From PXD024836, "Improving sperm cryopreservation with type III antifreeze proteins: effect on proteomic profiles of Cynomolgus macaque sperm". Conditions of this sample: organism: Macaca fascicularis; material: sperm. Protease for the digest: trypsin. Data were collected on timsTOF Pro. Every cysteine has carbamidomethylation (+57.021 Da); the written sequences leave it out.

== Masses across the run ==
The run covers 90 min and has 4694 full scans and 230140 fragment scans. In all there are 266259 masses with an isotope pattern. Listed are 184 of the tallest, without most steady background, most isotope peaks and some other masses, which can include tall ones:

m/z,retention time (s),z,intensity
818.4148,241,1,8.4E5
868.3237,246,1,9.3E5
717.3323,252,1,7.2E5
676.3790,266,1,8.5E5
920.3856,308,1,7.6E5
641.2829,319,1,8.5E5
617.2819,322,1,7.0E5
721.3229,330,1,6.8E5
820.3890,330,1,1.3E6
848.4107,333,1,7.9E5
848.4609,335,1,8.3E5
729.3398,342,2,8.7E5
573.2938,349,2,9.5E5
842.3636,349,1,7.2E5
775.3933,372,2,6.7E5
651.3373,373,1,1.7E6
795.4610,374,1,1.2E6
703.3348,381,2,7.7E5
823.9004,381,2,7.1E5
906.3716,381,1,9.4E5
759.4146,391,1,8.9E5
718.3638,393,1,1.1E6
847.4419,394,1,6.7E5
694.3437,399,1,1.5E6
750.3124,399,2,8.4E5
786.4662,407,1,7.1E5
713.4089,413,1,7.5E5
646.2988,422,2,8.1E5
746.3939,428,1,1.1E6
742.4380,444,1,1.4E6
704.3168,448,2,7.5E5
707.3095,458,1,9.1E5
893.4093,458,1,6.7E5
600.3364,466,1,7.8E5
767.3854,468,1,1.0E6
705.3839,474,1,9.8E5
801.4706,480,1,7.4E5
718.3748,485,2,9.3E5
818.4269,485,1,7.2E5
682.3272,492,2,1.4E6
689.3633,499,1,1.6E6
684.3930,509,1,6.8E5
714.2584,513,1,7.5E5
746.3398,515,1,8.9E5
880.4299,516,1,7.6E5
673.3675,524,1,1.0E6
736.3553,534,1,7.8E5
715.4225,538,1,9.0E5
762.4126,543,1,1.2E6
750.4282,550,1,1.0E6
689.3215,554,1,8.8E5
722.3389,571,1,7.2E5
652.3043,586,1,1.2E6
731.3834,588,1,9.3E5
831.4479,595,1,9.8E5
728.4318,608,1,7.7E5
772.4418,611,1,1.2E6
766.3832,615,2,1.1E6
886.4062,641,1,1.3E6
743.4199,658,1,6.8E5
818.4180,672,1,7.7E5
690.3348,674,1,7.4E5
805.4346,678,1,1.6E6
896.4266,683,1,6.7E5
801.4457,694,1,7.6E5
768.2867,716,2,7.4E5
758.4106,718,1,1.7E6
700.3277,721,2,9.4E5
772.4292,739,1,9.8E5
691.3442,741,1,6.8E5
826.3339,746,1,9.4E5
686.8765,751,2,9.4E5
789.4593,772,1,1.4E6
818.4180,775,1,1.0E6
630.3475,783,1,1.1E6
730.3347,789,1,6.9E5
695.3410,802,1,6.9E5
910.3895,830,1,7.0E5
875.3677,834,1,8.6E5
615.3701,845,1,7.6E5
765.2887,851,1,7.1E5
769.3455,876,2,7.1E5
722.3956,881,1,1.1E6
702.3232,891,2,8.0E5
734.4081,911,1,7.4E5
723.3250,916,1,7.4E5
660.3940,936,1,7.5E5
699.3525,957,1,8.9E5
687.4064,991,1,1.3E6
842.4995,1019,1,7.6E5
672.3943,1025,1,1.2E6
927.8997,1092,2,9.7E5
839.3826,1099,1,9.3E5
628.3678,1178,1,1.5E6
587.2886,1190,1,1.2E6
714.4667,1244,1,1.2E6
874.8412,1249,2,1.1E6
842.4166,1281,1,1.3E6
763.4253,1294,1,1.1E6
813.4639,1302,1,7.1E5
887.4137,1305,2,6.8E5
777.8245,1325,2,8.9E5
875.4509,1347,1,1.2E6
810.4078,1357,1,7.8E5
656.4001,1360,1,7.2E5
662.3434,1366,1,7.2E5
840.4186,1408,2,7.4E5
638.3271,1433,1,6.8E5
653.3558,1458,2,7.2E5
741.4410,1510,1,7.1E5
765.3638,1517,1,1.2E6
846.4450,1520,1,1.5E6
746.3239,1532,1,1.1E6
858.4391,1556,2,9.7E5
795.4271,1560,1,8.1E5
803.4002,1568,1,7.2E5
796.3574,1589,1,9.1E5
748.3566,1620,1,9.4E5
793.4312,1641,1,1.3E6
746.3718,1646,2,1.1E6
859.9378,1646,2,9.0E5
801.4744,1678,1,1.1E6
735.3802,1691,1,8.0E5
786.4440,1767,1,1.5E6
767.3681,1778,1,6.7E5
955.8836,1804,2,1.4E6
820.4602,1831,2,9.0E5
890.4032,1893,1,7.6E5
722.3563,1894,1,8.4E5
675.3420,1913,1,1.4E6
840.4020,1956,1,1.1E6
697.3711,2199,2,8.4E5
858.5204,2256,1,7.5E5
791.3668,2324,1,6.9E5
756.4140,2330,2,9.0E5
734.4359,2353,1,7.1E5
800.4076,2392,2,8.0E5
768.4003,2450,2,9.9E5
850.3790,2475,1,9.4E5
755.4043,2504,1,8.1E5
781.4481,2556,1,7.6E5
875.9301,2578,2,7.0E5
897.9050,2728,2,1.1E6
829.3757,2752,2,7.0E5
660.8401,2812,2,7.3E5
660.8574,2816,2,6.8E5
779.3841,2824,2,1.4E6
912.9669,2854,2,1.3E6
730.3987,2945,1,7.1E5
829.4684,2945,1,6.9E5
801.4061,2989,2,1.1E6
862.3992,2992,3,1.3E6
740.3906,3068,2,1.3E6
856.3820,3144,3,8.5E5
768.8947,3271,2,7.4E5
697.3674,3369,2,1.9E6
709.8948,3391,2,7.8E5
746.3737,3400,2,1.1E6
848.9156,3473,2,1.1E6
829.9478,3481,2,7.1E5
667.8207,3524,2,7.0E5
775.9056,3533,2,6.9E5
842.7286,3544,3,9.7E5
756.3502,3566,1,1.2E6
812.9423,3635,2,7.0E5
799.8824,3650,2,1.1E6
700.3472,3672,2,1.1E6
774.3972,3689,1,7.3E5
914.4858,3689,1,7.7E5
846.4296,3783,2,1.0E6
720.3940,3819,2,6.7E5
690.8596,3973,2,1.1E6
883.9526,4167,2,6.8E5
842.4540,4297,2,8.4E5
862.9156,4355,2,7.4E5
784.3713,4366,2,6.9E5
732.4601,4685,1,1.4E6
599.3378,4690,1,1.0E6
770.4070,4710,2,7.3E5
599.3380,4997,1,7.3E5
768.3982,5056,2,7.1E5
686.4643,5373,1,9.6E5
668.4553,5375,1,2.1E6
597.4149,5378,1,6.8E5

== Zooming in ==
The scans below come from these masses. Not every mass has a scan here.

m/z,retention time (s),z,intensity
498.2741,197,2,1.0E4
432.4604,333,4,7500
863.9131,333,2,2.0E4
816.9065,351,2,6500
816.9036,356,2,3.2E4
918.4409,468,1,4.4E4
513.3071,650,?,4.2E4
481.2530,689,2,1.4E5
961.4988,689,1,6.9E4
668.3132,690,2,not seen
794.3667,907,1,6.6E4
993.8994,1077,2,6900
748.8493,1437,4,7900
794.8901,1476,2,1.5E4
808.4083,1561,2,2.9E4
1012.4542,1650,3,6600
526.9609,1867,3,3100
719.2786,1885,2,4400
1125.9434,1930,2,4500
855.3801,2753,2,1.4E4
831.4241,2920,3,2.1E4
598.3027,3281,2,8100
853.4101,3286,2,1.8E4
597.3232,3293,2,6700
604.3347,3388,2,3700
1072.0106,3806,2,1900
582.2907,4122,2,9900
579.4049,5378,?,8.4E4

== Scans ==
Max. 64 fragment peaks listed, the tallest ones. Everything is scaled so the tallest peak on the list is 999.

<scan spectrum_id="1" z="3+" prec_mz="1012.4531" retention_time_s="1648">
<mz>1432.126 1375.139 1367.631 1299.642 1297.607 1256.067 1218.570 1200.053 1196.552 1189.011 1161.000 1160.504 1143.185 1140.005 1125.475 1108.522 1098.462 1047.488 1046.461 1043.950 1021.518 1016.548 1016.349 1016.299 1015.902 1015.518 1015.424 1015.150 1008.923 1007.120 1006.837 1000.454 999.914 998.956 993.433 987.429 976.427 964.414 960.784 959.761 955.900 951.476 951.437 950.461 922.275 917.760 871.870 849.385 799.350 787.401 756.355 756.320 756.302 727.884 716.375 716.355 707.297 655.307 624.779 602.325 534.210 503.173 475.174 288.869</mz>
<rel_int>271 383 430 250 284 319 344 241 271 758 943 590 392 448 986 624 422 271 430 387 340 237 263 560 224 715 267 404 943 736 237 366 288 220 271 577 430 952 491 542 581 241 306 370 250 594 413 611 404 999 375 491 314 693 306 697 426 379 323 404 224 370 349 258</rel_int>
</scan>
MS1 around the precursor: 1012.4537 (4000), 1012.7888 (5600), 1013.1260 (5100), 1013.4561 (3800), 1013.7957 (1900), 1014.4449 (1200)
What it could be:
1. (+43.01)-DQSETGLHKPCDVSAATSSAYAGGEGIQR: 25%
2. DQSETGLHK(+43.01)PCDVSAATSSAYAGGEGIQR: 5%
Assigned peaks (first sequence):
475.17 a4
503.17 b4
602.33 y5
716.38 y7
756.32 b7-H2O
787.40 y8
799.35 b14(2+)
950.46 y9
955.90 b18-NH3(2+)
964.41 b18(2+)
998.96 y20(2+)
1021.52 y10
1108.52 y11
1160.50 b22(2+)
1161.00 b22(2+) 13C
1189.01 b23(2+)
1367.63 y14
1375.14 y27(2+)

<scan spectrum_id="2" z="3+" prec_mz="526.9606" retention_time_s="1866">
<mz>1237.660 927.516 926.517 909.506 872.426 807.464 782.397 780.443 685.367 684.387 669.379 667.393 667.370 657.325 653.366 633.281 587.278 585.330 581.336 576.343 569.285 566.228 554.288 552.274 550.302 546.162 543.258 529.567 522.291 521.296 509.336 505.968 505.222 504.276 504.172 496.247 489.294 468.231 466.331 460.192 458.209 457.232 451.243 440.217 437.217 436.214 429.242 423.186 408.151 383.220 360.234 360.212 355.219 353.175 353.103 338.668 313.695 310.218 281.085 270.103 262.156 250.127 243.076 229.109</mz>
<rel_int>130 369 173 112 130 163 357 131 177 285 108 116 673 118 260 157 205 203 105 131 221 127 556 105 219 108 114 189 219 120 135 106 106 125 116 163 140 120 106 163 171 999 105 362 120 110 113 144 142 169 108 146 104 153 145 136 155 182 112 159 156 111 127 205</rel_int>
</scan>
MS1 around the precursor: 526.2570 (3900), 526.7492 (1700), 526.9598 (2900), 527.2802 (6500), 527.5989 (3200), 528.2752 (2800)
What it could be:
1. NVKDPVEIQT(-18.01)LVNK: 35%
Assigned peaks:
360.21 y3
429.24 a4
440.22 b4-NH3
457.23 b4
521.30 prec-NH3(3+)
554.29 b5
653.37 b6
667.37 y6-NH3
684.39 y6
780.44 y7-NH3
782.40 b7
909.51 y8-NH3
926.52 y8
1237.66 y11

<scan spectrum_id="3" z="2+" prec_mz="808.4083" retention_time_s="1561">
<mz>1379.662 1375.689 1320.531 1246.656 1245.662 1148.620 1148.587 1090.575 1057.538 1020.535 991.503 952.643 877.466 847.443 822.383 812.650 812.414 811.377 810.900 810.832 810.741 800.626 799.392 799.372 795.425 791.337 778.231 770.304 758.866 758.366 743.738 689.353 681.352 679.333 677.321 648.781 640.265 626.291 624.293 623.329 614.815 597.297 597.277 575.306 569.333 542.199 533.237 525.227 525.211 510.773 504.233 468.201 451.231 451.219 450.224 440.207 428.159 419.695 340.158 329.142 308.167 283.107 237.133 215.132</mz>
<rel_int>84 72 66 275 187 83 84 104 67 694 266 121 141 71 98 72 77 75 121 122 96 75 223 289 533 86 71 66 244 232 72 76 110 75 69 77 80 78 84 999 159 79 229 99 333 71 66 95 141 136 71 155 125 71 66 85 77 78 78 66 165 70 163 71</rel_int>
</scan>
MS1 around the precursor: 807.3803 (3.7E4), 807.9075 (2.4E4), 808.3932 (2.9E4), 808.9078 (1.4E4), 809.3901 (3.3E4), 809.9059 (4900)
What it could be: no peptide assigned

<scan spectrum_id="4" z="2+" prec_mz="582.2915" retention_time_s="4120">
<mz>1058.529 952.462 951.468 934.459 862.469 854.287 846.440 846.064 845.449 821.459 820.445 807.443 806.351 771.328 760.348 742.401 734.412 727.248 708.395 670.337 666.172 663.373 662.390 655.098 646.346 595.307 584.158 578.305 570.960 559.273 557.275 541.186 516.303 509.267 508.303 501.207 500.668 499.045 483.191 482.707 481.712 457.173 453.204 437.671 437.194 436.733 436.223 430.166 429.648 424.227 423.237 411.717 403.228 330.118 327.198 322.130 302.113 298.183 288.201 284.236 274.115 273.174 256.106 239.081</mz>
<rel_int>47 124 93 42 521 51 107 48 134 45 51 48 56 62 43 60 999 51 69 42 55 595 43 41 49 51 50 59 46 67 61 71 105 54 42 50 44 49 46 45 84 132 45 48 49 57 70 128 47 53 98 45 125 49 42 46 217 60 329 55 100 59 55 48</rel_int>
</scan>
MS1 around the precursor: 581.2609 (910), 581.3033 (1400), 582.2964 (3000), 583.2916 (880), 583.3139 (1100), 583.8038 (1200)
What it could be:
1. DWQAFLDLR: 99%
Assigned peaks:
274.12 a2
288.20 y2
302.11 b2
403.23 y3
430.17 b3
483.19 b4-H2O
501.21 b4
516.30 y4
646.35 y5-NH3
663.37 y5
734.41 y6
845.45 y7-NH3
862.47 y7

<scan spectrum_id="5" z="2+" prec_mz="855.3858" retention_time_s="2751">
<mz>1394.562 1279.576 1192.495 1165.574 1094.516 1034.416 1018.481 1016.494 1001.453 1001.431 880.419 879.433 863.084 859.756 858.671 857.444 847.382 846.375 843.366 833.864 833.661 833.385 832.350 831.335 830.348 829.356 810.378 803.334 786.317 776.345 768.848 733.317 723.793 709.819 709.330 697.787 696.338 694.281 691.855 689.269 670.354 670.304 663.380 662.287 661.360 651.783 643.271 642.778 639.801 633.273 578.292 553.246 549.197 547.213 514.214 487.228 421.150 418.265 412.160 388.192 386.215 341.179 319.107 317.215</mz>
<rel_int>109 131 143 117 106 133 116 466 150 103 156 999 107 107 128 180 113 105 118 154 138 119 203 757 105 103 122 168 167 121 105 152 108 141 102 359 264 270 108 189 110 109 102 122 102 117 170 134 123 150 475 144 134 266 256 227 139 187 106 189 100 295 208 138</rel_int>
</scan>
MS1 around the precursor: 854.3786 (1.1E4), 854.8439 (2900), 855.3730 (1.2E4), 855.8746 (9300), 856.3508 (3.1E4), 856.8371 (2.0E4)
What it could be:
1. TGCIDFHGLMCTVAK: 99%
Assigned peaks:
317.22 y3
319.11 b3
418.27 y4
547.21 b5
578.29 y5
639.80 y11(2+)
694.28 b6
696.34 y12(2+)
709.33 y6
776.35 y13(2+)
831.34 b7
846.38 prec-H2O(2+)
879.43 y8
1001.45 b9
1016.49 y9

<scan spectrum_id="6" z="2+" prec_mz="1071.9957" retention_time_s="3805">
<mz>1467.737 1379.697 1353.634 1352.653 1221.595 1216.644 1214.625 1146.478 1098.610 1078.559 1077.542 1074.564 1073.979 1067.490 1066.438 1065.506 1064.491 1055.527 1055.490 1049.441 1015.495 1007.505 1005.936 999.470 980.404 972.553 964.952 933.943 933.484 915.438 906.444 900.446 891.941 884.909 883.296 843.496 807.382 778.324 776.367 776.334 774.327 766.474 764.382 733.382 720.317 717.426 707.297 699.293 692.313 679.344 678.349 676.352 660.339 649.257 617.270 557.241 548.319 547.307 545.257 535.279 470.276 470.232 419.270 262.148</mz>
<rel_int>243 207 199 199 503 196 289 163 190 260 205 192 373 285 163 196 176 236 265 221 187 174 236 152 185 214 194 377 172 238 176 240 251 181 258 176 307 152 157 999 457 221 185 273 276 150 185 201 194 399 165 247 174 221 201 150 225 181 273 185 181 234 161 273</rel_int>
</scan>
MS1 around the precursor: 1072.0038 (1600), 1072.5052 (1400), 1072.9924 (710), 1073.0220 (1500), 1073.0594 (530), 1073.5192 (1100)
What it could be:
1. TNLDEFAMGSGSTDGIFGPVK: 90%
Assigned peaks:
717.43 y7
720.32 b6
774.33 b7-NH3
933.48 y9
1049.44 b10-NH3
1066.44 b10
1077.54 y11
1221.60 y13
1352.65 y14

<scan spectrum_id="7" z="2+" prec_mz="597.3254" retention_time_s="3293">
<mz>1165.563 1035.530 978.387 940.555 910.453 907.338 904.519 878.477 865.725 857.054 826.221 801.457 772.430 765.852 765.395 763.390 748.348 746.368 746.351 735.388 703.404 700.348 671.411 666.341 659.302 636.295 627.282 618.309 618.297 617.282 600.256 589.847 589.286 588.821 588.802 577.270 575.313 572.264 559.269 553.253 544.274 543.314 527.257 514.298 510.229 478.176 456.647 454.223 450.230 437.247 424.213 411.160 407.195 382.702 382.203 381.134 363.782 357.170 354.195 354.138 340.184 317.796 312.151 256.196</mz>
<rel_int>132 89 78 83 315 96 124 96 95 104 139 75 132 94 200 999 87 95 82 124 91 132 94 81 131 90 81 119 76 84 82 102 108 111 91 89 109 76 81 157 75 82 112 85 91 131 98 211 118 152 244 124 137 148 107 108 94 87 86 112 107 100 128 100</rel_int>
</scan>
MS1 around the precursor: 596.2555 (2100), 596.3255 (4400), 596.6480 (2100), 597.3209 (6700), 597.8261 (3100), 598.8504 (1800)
What it could be:
1. GLIFPLENYK: 99%
Assigned peaks:
256.20 a3
340.18 int PLE
357.17 int LEN
382.20 y6(2+)
407.20 y3-NH3
424.21 y3
454.22 int PLEN
553.25 y4
588.82 prec-NH3(2+)
617.28 int PLENY
666.34 y5
746.37 y6-NH3
763.39 y6
910.45 y7

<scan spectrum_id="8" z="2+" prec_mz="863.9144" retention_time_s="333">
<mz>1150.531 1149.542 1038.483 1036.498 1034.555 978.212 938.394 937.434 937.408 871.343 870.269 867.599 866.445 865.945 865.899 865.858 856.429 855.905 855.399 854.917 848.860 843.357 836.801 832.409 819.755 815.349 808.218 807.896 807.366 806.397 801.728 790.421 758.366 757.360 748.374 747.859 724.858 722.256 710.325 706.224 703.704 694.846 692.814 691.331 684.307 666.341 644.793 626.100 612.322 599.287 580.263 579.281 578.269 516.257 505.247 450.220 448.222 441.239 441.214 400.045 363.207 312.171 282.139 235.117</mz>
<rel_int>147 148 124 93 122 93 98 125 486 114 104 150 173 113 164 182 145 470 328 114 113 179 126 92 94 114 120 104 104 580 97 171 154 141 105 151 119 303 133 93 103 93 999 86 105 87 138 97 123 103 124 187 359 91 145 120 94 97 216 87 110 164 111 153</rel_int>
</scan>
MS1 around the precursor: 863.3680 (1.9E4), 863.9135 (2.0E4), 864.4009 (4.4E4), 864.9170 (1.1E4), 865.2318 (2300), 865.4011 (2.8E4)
What it could be:
1. DVKPHNVMIDHEHR: 99%
Assigned peaks:
441.21 y3
578.27 y4
684.31 y11-NH3(2+)
747.86 y12-H2O(2+)
748.37 y12-NH3(2+)
790.42 b7
806.40 y6
854.92 prec-H2O(2+)
855.40 prec-NH3(2+)
855.91 prec-NH3(2+) 13C
937.43 y7
1034.56 b9
1036.50 y8
1150.53 y9

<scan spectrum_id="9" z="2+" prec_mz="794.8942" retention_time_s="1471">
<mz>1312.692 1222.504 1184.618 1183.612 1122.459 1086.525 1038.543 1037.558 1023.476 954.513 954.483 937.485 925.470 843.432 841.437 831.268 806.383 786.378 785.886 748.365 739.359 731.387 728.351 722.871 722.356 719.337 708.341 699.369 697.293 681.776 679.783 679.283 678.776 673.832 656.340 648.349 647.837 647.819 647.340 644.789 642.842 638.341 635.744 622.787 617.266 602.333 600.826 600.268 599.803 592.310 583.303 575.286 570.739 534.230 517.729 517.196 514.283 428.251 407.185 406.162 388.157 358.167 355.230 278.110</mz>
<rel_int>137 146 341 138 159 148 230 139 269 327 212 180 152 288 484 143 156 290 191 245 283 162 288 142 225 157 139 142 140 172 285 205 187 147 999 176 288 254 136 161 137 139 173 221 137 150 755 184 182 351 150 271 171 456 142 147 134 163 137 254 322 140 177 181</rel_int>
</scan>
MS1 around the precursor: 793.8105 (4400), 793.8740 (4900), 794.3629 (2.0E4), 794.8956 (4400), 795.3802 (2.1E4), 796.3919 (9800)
What it could be:
1. LLQDKDQLTQQMQ: 98%
Assigned peaks:
278.11 y2
355.23 b3
358.17 int TQQ
388.16 y3-H2O
517.20 y4-NH3
534.23 y4
583.30 b10-H2O(2+)
592.31 b10(2+)
617.27 y5-H2O
647.34 b11-H2O(2+)
647.84 b11-NH3(2+)
656.34 b11(2+)
748.37 y6
785.89 prec-H2O(2+)
786.38 prec-NH3(2+)
841.44 b7
937.49 b8-NH3
954.51 b8
1037.56 b9-H2O
1038.54 b9-NH3
1183.61 b10

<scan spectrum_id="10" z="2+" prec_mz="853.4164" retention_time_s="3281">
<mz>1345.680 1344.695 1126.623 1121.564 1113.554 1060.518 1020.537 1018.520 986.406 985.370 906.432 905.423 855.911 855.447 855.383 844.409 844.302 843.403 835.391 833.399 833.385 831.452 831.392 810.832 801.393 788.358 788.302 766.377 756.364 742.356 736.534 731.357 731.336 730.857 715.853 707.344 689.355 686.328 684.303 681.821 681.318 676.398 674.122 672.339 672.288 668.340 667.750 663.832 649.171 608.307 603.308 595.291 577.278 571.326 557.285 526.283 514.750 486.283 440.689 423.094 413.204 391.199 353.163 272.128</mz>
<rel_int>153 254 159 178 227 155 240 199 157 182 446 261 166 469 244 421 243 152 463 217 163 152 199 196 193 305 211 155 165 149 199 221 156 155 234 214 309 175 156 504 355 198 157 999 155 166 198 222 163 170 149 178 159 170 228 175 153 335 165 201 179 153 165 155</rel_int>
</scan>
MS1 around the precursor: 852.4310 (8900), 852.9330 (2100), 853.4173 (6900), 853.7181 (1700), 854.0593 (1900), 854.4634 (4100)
What it could be: unassigned

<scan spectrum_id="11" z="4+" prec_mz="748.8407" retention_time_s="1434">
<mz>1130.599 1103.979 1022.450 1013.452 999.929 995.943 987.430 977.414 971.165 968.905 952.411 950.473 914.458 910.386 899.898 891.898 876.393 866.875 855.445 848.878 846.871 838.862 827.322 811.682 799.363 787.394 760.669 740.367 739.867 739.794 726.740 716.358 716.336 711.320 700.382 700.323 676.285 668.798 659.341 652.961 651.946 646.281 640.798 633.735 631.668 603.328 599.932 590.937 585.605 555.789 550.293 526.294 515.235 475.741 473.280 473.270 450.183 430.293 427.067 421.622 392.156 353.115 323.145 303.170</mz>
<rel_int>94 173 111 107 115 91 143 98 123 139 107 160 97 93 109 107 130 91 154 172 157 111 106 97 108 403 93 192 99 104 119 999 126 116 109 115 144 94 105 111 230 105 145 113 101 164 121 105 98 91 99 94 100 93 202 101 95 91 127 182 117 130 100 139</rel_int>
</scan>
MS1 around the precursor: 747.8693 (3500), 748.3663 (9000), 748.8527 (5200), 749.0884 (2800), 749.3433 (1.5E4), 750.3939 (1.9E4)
What it could be:
1. DQSETGLHKPCDVSAATSSAYAGGEGIQR: 90%
Assigned peaks:
303.17 y2
473.28 y4
475.74 y9(2+)
599.93 b17(3+)
659.34 y6
676.29 b12-NH3(2+)
711.32 y15-NH3(2+)
716.36 y7
787.39 y8
848.88 b16(2+)
950.47 y9
977.41 b19-H2O(2+)
1013.45 b20-NH3(2+)

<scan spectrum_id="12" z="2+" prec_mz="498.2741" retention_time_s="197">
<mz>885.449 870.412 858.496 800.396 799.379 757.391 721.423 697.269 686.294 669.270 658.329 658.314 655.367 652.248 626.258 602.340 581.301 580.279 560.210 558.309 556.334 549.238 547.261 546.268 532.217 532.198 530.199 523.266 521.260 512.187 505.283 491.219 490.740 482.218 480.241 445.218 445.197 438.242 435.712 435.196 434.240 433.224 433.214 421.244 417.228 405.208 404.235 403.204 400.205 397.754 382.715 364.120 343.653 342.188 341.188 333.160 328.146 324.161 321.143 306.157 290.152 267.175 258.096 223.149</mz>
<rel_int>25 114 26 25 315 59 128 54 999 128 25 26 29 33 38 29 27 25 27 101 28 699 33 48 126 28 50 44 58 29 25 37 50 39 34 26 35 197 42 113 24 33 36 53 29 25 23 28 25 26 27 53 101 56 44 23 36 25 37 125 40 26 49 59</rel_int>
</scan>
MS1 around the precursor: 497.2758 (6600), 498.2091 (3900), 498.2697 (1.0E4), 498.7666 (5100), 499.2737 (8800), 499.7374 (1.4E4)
What it could be:
1. HHAVIPHGK: 45%
Assigned peaks:
324.16 y3-NH3
328.15 b3-H2O
341.19 y3
421.24 y8-NH3(2+)
438.24 y4
445.22 b4
558.31 b5
655.37 b6
721.42 y7
858.50 y8

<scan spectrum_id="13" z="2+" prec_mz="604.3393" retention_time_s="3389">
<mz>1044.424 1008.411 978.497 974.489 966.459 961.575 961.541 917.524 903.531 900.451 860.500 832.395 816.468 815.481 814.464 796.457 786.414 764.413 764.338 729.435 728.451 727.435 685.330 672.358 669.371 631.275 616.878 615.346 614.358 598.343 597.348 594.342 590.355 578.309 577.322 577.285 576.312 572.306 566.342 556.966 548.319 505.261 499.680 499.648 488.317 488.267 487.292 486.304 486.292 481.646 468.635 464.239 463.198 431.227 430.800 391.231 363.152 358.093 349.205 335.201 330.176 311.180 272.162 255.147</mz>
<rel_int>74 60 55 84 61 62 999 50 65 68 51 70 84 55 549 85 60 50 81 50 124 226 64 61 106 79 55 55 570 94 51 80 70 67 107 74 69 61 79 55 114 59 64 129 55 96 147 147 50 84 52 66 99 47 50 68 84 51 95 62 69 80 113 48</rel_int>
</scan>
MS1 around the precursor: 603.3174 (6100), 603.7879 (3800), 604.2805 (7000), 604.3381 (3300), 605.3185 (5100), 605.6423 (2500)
What it could be:
1. FVFSLQTIPR: 99%
Assigned peaks:
255.15 y2-NH3
486.30 y4
576.31 b5-H2O
614.36 y5
727.44 y6
796.46 y7-H2O
814.46 y7
961.54 y8

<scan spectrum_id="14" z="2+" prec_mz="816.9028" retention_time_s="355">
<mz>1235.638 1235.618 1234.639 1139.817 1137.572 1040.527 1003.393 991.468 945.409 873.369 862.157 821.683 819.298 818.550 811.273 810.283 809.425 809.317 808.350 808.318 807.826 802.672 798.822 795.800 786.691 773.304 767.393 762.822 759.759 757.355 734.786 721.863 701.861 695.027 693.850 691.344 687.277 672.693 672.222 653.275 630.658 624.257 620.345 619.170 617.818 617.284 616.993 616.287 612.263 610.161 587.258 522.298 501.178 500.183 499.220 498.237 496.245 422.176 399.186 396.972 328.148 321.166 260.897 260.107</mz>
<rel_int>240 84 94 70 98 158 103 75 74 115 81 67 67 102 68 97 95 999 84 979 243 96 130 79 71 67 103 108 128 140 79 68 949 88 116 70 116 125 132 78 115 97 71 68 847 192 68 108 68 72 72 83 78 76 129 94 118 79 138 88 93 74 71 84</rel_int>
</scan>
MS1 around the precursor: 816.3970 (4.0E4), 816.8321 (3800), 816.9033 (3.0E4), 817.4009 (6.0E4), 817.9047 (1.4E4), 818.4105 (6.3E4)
What it could be:
1. TEPAPPPAGAKPQEDK: 90%
Assigned peaks:
328.15 b3
399.19 b4
522.30 int PPAGAK
616.29 y5
617.82 y12(2+)
701.86 y14(2+)
1040.53 y10
1137.57 y11
1234.64 y12

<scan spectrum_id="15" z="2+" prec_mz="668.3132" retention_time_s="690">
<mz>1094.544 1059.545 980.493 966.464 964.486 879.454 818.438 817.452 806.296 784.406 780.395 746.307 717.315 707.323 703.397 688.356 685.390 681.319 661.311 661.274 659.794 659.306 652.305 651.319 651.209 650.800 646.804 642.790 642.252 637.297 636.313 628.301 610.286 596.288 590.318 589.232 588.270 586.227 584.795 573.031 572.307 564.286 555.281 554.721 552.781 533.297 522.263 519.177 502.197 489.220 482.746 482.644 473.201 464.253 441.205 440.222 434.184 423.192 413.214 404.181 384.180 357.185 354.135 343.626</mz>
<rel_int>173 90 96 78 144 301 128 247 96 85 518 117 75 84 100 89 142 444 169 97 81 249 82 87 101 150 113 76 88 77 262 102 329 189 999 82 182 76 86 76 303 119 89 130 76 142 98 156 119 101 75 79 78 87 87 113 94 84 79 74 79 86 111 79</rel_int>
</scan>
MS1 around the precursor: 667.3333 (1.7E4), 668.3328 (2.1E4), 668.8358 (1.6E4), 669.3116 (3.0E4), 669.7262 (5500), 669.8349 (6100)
What it could be:
1. SGSGT(-18.01)M(+15.99)NLGGSLTR: 55%
2. SGS(-18.01)GTM(+15.99)NLGGSLTR: 30%
Assigned peaks (first sequence):
354.14 b5-H2O
482.75 y9(2+)
519.18 b6
533.30 y5
552.78 y11(2+)
564.29 y12-CH4SO(2+)
572.31 y6-H2O
590.32 y6
596.29 y12(2+)
636.31 prec-CH4SO(2+)
659.31 prec-H2O(2+)
659.79 prec-NH3(2+)
685.39 y7-H2O
703.40 y7
746.31 b8
817.45 y8
964.49 y9

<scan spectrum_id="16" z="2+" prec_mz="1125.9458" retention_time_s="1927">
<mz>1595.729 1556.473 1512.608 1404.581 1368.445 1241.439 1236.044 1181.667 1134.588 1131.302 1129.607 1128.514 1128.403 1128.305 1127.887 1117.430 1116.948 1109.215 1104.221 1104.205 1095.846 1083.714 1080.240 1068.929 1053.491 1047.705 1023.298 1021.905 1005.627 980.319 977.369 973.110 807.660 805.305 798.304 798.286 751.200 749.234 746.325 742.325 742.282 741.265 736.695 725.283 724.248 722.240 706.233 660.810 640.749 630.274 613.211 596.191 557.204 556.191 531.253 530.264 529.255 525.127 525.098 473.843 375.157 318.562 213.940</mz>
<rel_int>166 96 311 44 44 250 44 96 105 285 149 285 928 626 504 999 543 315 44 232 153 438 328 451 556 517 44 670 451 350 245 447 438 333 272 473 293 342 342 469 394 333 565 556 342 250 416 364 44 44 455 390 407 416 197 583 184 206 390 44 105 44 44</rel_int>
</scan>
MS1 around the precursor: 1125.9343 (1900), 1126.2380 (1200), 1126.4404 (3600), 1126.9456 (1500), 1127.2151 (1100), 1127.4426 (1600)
What it could be:
1. NPDNDGQGPWCYTTDPEER: 90%
Assigned peaks:
530.26 y4
556.19 b5
596.19 b6-NH3
613.21 b6
724.25 b7-NH3
741.27 b7
746.33 y6
798.30 b8
1068.93 y18(2+)
1116.95 prec-H2O(2+)
1117.43 prec-NH3(2+)
1241.44 b11

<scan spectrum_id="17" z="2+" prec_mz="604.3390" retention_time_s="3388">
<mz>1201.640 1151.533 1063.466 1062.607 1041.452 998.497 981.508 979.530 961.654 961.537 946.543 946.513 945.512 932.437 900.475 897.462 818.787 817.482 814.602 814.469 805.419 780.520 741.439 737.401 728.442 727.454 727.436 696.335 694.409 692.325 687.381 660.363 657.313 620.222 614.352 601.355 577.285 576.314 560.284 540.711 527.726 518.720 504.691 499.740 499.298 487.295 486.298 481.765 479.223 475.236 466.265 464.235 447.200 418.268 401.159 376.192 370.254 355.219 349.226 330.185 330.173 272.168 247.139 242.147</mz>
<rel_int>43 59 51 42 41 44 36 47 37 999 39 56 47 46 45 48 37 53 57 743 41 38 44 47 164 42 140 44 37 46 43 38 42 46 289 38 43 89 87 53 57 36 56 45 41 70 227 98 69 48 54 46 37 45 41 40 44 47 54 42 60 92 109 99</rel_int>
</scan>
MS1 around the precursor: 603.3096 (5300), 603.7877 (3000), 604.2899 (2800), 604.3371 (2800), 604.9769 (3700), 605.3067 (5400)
Same precursor as scan 13 and at about the same time. Recurring here: scan 13's y4, y5, y6, y7 and y8.
What it could be:
1. FVFSLQTIPR: 99%
Assigned peaks:
242.15 int LQ
247.14 b2
272.17 y2
355.22 y6-H2O(2+)
376.19 b3-H2O
486.30 y4
576.31 b5-H2O
614.35 y5
727.44 y6
805.42 b7-H2O
814.47 y7
961.54 y8

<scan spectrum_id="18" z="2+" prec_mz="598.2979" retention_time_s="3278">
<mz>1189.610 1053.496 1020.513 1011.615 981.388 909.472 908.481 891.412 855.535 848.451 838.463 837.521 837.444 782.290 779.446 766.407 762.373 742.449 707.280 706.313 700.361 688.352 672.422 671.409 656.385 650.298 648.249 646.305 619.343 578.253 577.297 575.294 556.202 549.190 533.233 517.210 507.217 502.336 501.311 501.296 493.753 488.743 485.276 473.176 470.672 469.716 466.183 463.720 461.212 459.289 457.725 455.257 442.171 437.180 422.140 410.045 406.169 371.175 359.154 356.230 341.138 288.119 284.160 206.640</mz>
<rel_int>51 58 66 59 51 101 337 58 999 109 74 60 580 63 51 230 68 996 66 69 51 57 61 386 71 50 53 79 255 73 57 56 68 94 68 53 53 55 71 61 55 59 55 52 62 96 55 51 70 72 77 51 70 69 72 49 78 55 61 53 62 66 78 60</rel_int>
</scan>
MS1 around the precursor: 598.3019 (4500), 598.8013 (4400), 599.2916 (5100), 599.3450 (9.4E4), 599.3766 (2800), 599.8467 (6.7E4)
What it could be:
1. SAEAAFDMLLK: 90%
Assigned peaks:
288.12 b3
341.14 b4-H2O
359.15 b4
619.34 y5
766.41 y6
837.44 y7
908.48 y8
1020.51 y9-NH3

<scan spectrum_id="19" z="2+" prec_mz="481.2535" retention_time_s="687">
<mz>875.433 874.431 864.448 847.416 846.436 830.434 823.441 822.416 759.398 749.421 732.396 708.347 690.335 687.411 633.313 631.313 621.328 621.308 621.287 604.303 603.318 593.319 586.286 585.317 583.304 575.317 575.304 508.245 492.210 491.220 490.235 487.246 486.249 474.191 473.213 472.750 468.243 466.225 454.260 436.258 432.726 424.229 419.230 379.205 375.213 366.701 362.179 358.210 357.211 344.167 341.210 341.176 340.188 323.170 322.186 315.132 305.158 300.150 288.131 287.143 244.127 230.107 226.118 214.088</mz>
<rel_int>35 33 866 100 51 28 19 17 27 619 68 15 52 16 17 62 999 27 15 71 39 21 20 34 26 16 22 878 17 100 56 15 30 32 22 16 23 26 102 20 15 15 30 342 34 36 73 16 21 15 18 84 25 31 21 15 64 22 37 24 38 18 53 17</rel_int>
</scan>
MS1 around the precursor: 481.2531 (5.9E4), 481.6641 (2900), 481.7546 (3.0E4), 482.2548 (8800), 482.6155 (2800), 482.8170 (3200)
What it could be:
1. PDKIEGFR: 99%
Assigned peaks:
244.13 int DK
300.15 int IEG
305.16 y2-NH3
322.19 y2
323.17 b3-H2O
341.18 b3
357.21 int DKI
362.18 y3-NH3
366.70 y6-NH3(2+)
375.21 y6(2+)
379.21 y3
432.73 y7(2+)
454.26 b4
486.25 int DKIE
490.24 y4-H2O
491.22 y4-NH3
508.25 y4
583.30 b5
603.32 y5-H2O
604.30 y5-NH3
621.33 y5
732.40 y6-NH3
749.42 y6
846.44 y7-H2O
847.42 y7-NH3
864.45 y7

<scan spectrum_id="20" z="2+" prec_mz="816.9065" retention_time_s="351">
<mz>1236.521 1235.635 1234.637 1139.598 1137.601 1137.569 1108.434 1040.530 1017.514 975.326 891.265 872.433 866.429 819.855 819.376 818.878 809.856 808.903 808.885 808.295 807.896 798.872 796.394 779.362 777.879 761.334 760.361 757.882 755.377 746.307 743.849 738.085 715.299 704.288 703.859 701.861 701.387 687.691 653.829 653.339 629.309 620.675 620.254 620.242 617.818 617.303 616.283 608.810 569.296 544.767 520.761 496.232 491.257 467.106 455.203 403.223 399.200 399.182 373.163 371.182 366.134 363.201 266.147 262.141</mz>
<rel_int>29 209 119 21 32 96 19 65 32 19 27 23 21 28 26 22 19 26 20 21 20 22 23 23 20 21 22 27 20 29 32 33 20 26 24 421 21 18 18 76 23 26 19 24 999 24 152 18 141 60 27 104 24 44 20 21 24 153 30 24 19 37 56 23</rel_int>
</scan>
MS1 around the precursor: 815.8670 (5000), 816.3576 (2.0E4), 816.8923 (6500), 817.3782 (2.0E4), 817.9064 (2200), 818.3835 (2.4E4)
The same precursor as scan 14 and at about the same time. Recurring here: scan 14's b4, y5, y10, y12, y12(2+) and y14(2+).
What it could be:
1. TEPAPPPAGAKPQEDK: 99%
Assigned peaks:
262.14 y2
266.15 int PAP
363.20 int PAPP
373.16 y3-H2O
399.18 b4
491.26 int PPPAGA
496.23 b5
520.76 y10(2+)
569.30 y11(2+)
608.81 y12-H2O(2+)
616.28 y5
617.82 y12(2+)
653.34 y13(2+)
701.86 y14(2+)
743.85 b15(2+)
757.88 y15-NH3(2+)
807.90 prec-H2O(2+)
872.43 y8
1017.51 b11
1040.53 y10
1137.60 y11
1234.64 y12

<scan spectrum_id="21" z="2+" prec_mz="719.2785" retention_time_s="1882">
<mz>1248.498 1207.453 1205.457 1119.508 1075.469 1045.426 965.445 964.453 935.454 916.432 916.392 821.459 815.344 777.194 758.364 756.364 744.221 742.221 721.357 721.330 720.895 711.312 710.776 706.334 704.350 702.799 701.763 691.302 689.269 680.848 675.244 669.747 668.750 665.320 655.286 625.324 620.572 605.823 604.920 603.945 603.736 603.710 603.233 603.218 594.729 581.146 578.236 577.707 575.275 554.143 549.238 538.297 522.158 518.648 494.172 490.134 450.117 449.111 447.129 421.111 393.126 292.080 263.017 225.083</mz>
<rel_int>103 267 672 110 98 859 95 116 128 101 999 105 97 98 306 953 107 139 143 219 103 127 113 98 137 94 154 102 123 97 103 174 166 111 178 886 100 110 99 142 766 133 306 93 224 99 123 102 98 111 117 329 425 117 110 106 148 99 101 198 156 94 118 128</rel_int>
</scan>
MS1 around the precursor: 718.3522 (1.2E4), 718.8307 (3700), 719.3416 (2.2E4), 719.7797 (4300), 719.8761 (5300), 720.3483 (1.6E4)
What it could be:
1. TMCECMSSYLR: 99%
Assigned peaks:
393.13 b3
494.17 a4
522.16 b4
538.30 y4
581.15 int MCEC
594.73 y9-NH3(2+)
603.23 y9(2+)
625.32 y5
668.75 y10(2+)
710.78 prec-NH3(2+)
756.36 y6
916.39 y7
1045.43 y8
1205.46 y9

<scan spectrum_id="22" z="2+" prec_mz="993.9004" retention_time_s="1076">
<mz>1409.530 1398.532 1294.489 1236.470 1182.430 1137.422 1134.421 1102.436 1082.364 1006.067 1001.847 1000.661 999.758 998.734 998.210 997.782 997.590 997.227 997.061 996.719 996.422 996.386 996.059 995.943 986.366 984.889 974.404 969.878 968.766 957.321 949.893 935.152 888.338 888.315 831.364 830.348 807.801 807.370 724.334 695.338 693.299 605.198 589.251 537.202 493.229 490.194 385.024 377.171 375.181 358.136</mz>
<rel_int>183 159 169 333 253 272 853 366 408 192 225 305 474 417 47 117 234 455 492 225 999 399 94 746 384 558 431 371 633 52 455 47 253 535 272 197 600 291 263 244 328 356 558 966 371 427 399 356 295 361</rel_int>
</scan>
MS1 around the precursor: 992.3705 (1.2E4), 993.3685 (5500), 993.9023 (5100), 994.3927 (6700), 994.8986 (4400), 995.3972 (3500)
What it could be:
1. LVCSEYTCSGHGVCDSR: 90%
Assigned peaks:
377.17 y3
537.20 y4
589.25 b5
693.30 y6
807.80 y14(2+)
830.35 y7
974.40 y9
984.89 prec-H2O(2+)
1134.42 y10
1294.49 b11
1398.53 y12

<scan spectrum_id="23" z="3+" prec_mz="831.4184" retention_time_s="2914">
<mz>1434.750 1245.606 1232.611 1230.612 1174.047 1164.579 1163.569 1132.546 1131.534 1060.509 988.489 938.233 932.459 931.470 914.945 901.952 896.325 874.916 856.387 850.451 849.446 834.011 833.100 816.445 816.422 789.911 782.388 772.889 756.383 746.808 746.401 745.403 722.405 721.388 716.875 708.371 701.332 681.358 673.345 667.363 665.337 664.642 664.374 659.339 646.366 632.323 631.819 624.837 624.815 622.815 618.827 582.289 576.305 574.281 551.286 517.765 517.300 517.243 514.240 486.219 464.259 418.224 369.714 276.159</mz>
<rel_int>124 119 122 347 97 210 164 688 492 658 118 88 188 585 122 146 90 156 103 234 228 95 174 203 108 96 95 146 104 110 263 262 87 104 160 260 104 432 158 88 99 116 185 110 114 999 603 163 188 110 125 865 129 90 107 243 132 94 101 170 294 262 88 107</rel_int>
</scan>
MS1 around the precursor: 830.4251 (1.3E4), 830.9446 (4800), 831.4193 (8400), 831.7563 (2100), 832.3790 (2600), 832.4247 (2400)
What it could be:
1. LHNVSLGQGQEVVAEDALDVAAEK: 99%
Assigned peaks:
276.16 y2
418.22 y4
464.26 b4
517.30 y5
517.77 b10(2+)
551.29 b5
582.29 b11(2+)
622.82 b12-H2O(2+)
631.82 b12(2+)
632.32 y6
646.37 b6-H2O
664.37 b6
665.34 y13(2+)
681.36 b13(2+)
708.37 b14-NH3(2+)
716.88 b14(2+)
721.39 b7
745.40 y7
772.89 b15-NH3(2+)
816.45 y8
849.45 b8
850.45 b8 13C
914.95 y18(2+)
931.47 y9
988.49 b19(2+)
1060.51 y10
1131.53 y11
1132.55 y11 13C
1163.57 b11
1164.58 b23-H2O(2+)
1230.61 y12
1245.61 b12-NH3

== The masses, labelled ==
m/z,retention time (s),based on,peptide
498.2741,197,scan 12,HHAVIPHGK (only a guess)
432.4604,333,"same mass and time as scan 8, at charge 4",DVKPHNVMIDHEHR
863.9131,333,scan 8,DVKPHNVMIDHEHR
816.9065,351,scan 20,TEPAPPPAGAKPQEDK
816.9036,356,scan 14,TEPAPPPAGAKPQEDK
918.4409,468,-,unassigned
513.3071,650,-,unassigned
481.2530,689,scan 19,PDKIEGFR
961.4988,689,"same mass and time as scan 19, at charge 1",PDKIEGFR
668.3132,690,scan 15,SGSGT(-18.01)M(+15.99)NLGGSLTR (site uncertain)
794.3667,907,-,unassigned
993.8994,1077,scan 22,LVCSEYTCSGHGVCDSR
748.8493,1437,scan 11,DQSETGLHKPCDVSAATSSAYAGGEGIQR
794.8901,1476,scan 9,LLQDKDQLTQQMQ
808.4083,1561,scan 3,unassigned
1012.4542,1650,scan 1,(+43.01)-DQSETGLHKPCDVSAATSSAYAGGEGIQR (only a guess)
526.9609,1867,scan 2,NVKDPVEIQT(-18.01)LVNK (only a guess)
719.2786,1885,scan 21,TMCECMSSYLR
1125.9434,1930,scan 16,NPDNDGQGPWCYTTDPEER
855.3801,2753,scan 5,TGCIDFHGLMCTVAK
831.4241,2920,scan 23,LHNVSLGQGQEVVAEDALDVAAEK
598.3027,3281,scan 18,SAEAAFDMLLK
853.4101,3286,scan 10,unassigned
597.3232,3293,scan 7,GLIFPLENYK
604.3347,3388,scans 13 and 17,FVFSLQTIPR
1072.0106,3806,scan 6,TNLDEFAMGSGSTDGIFGPVK
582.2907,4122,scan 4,DWQAFLDLR
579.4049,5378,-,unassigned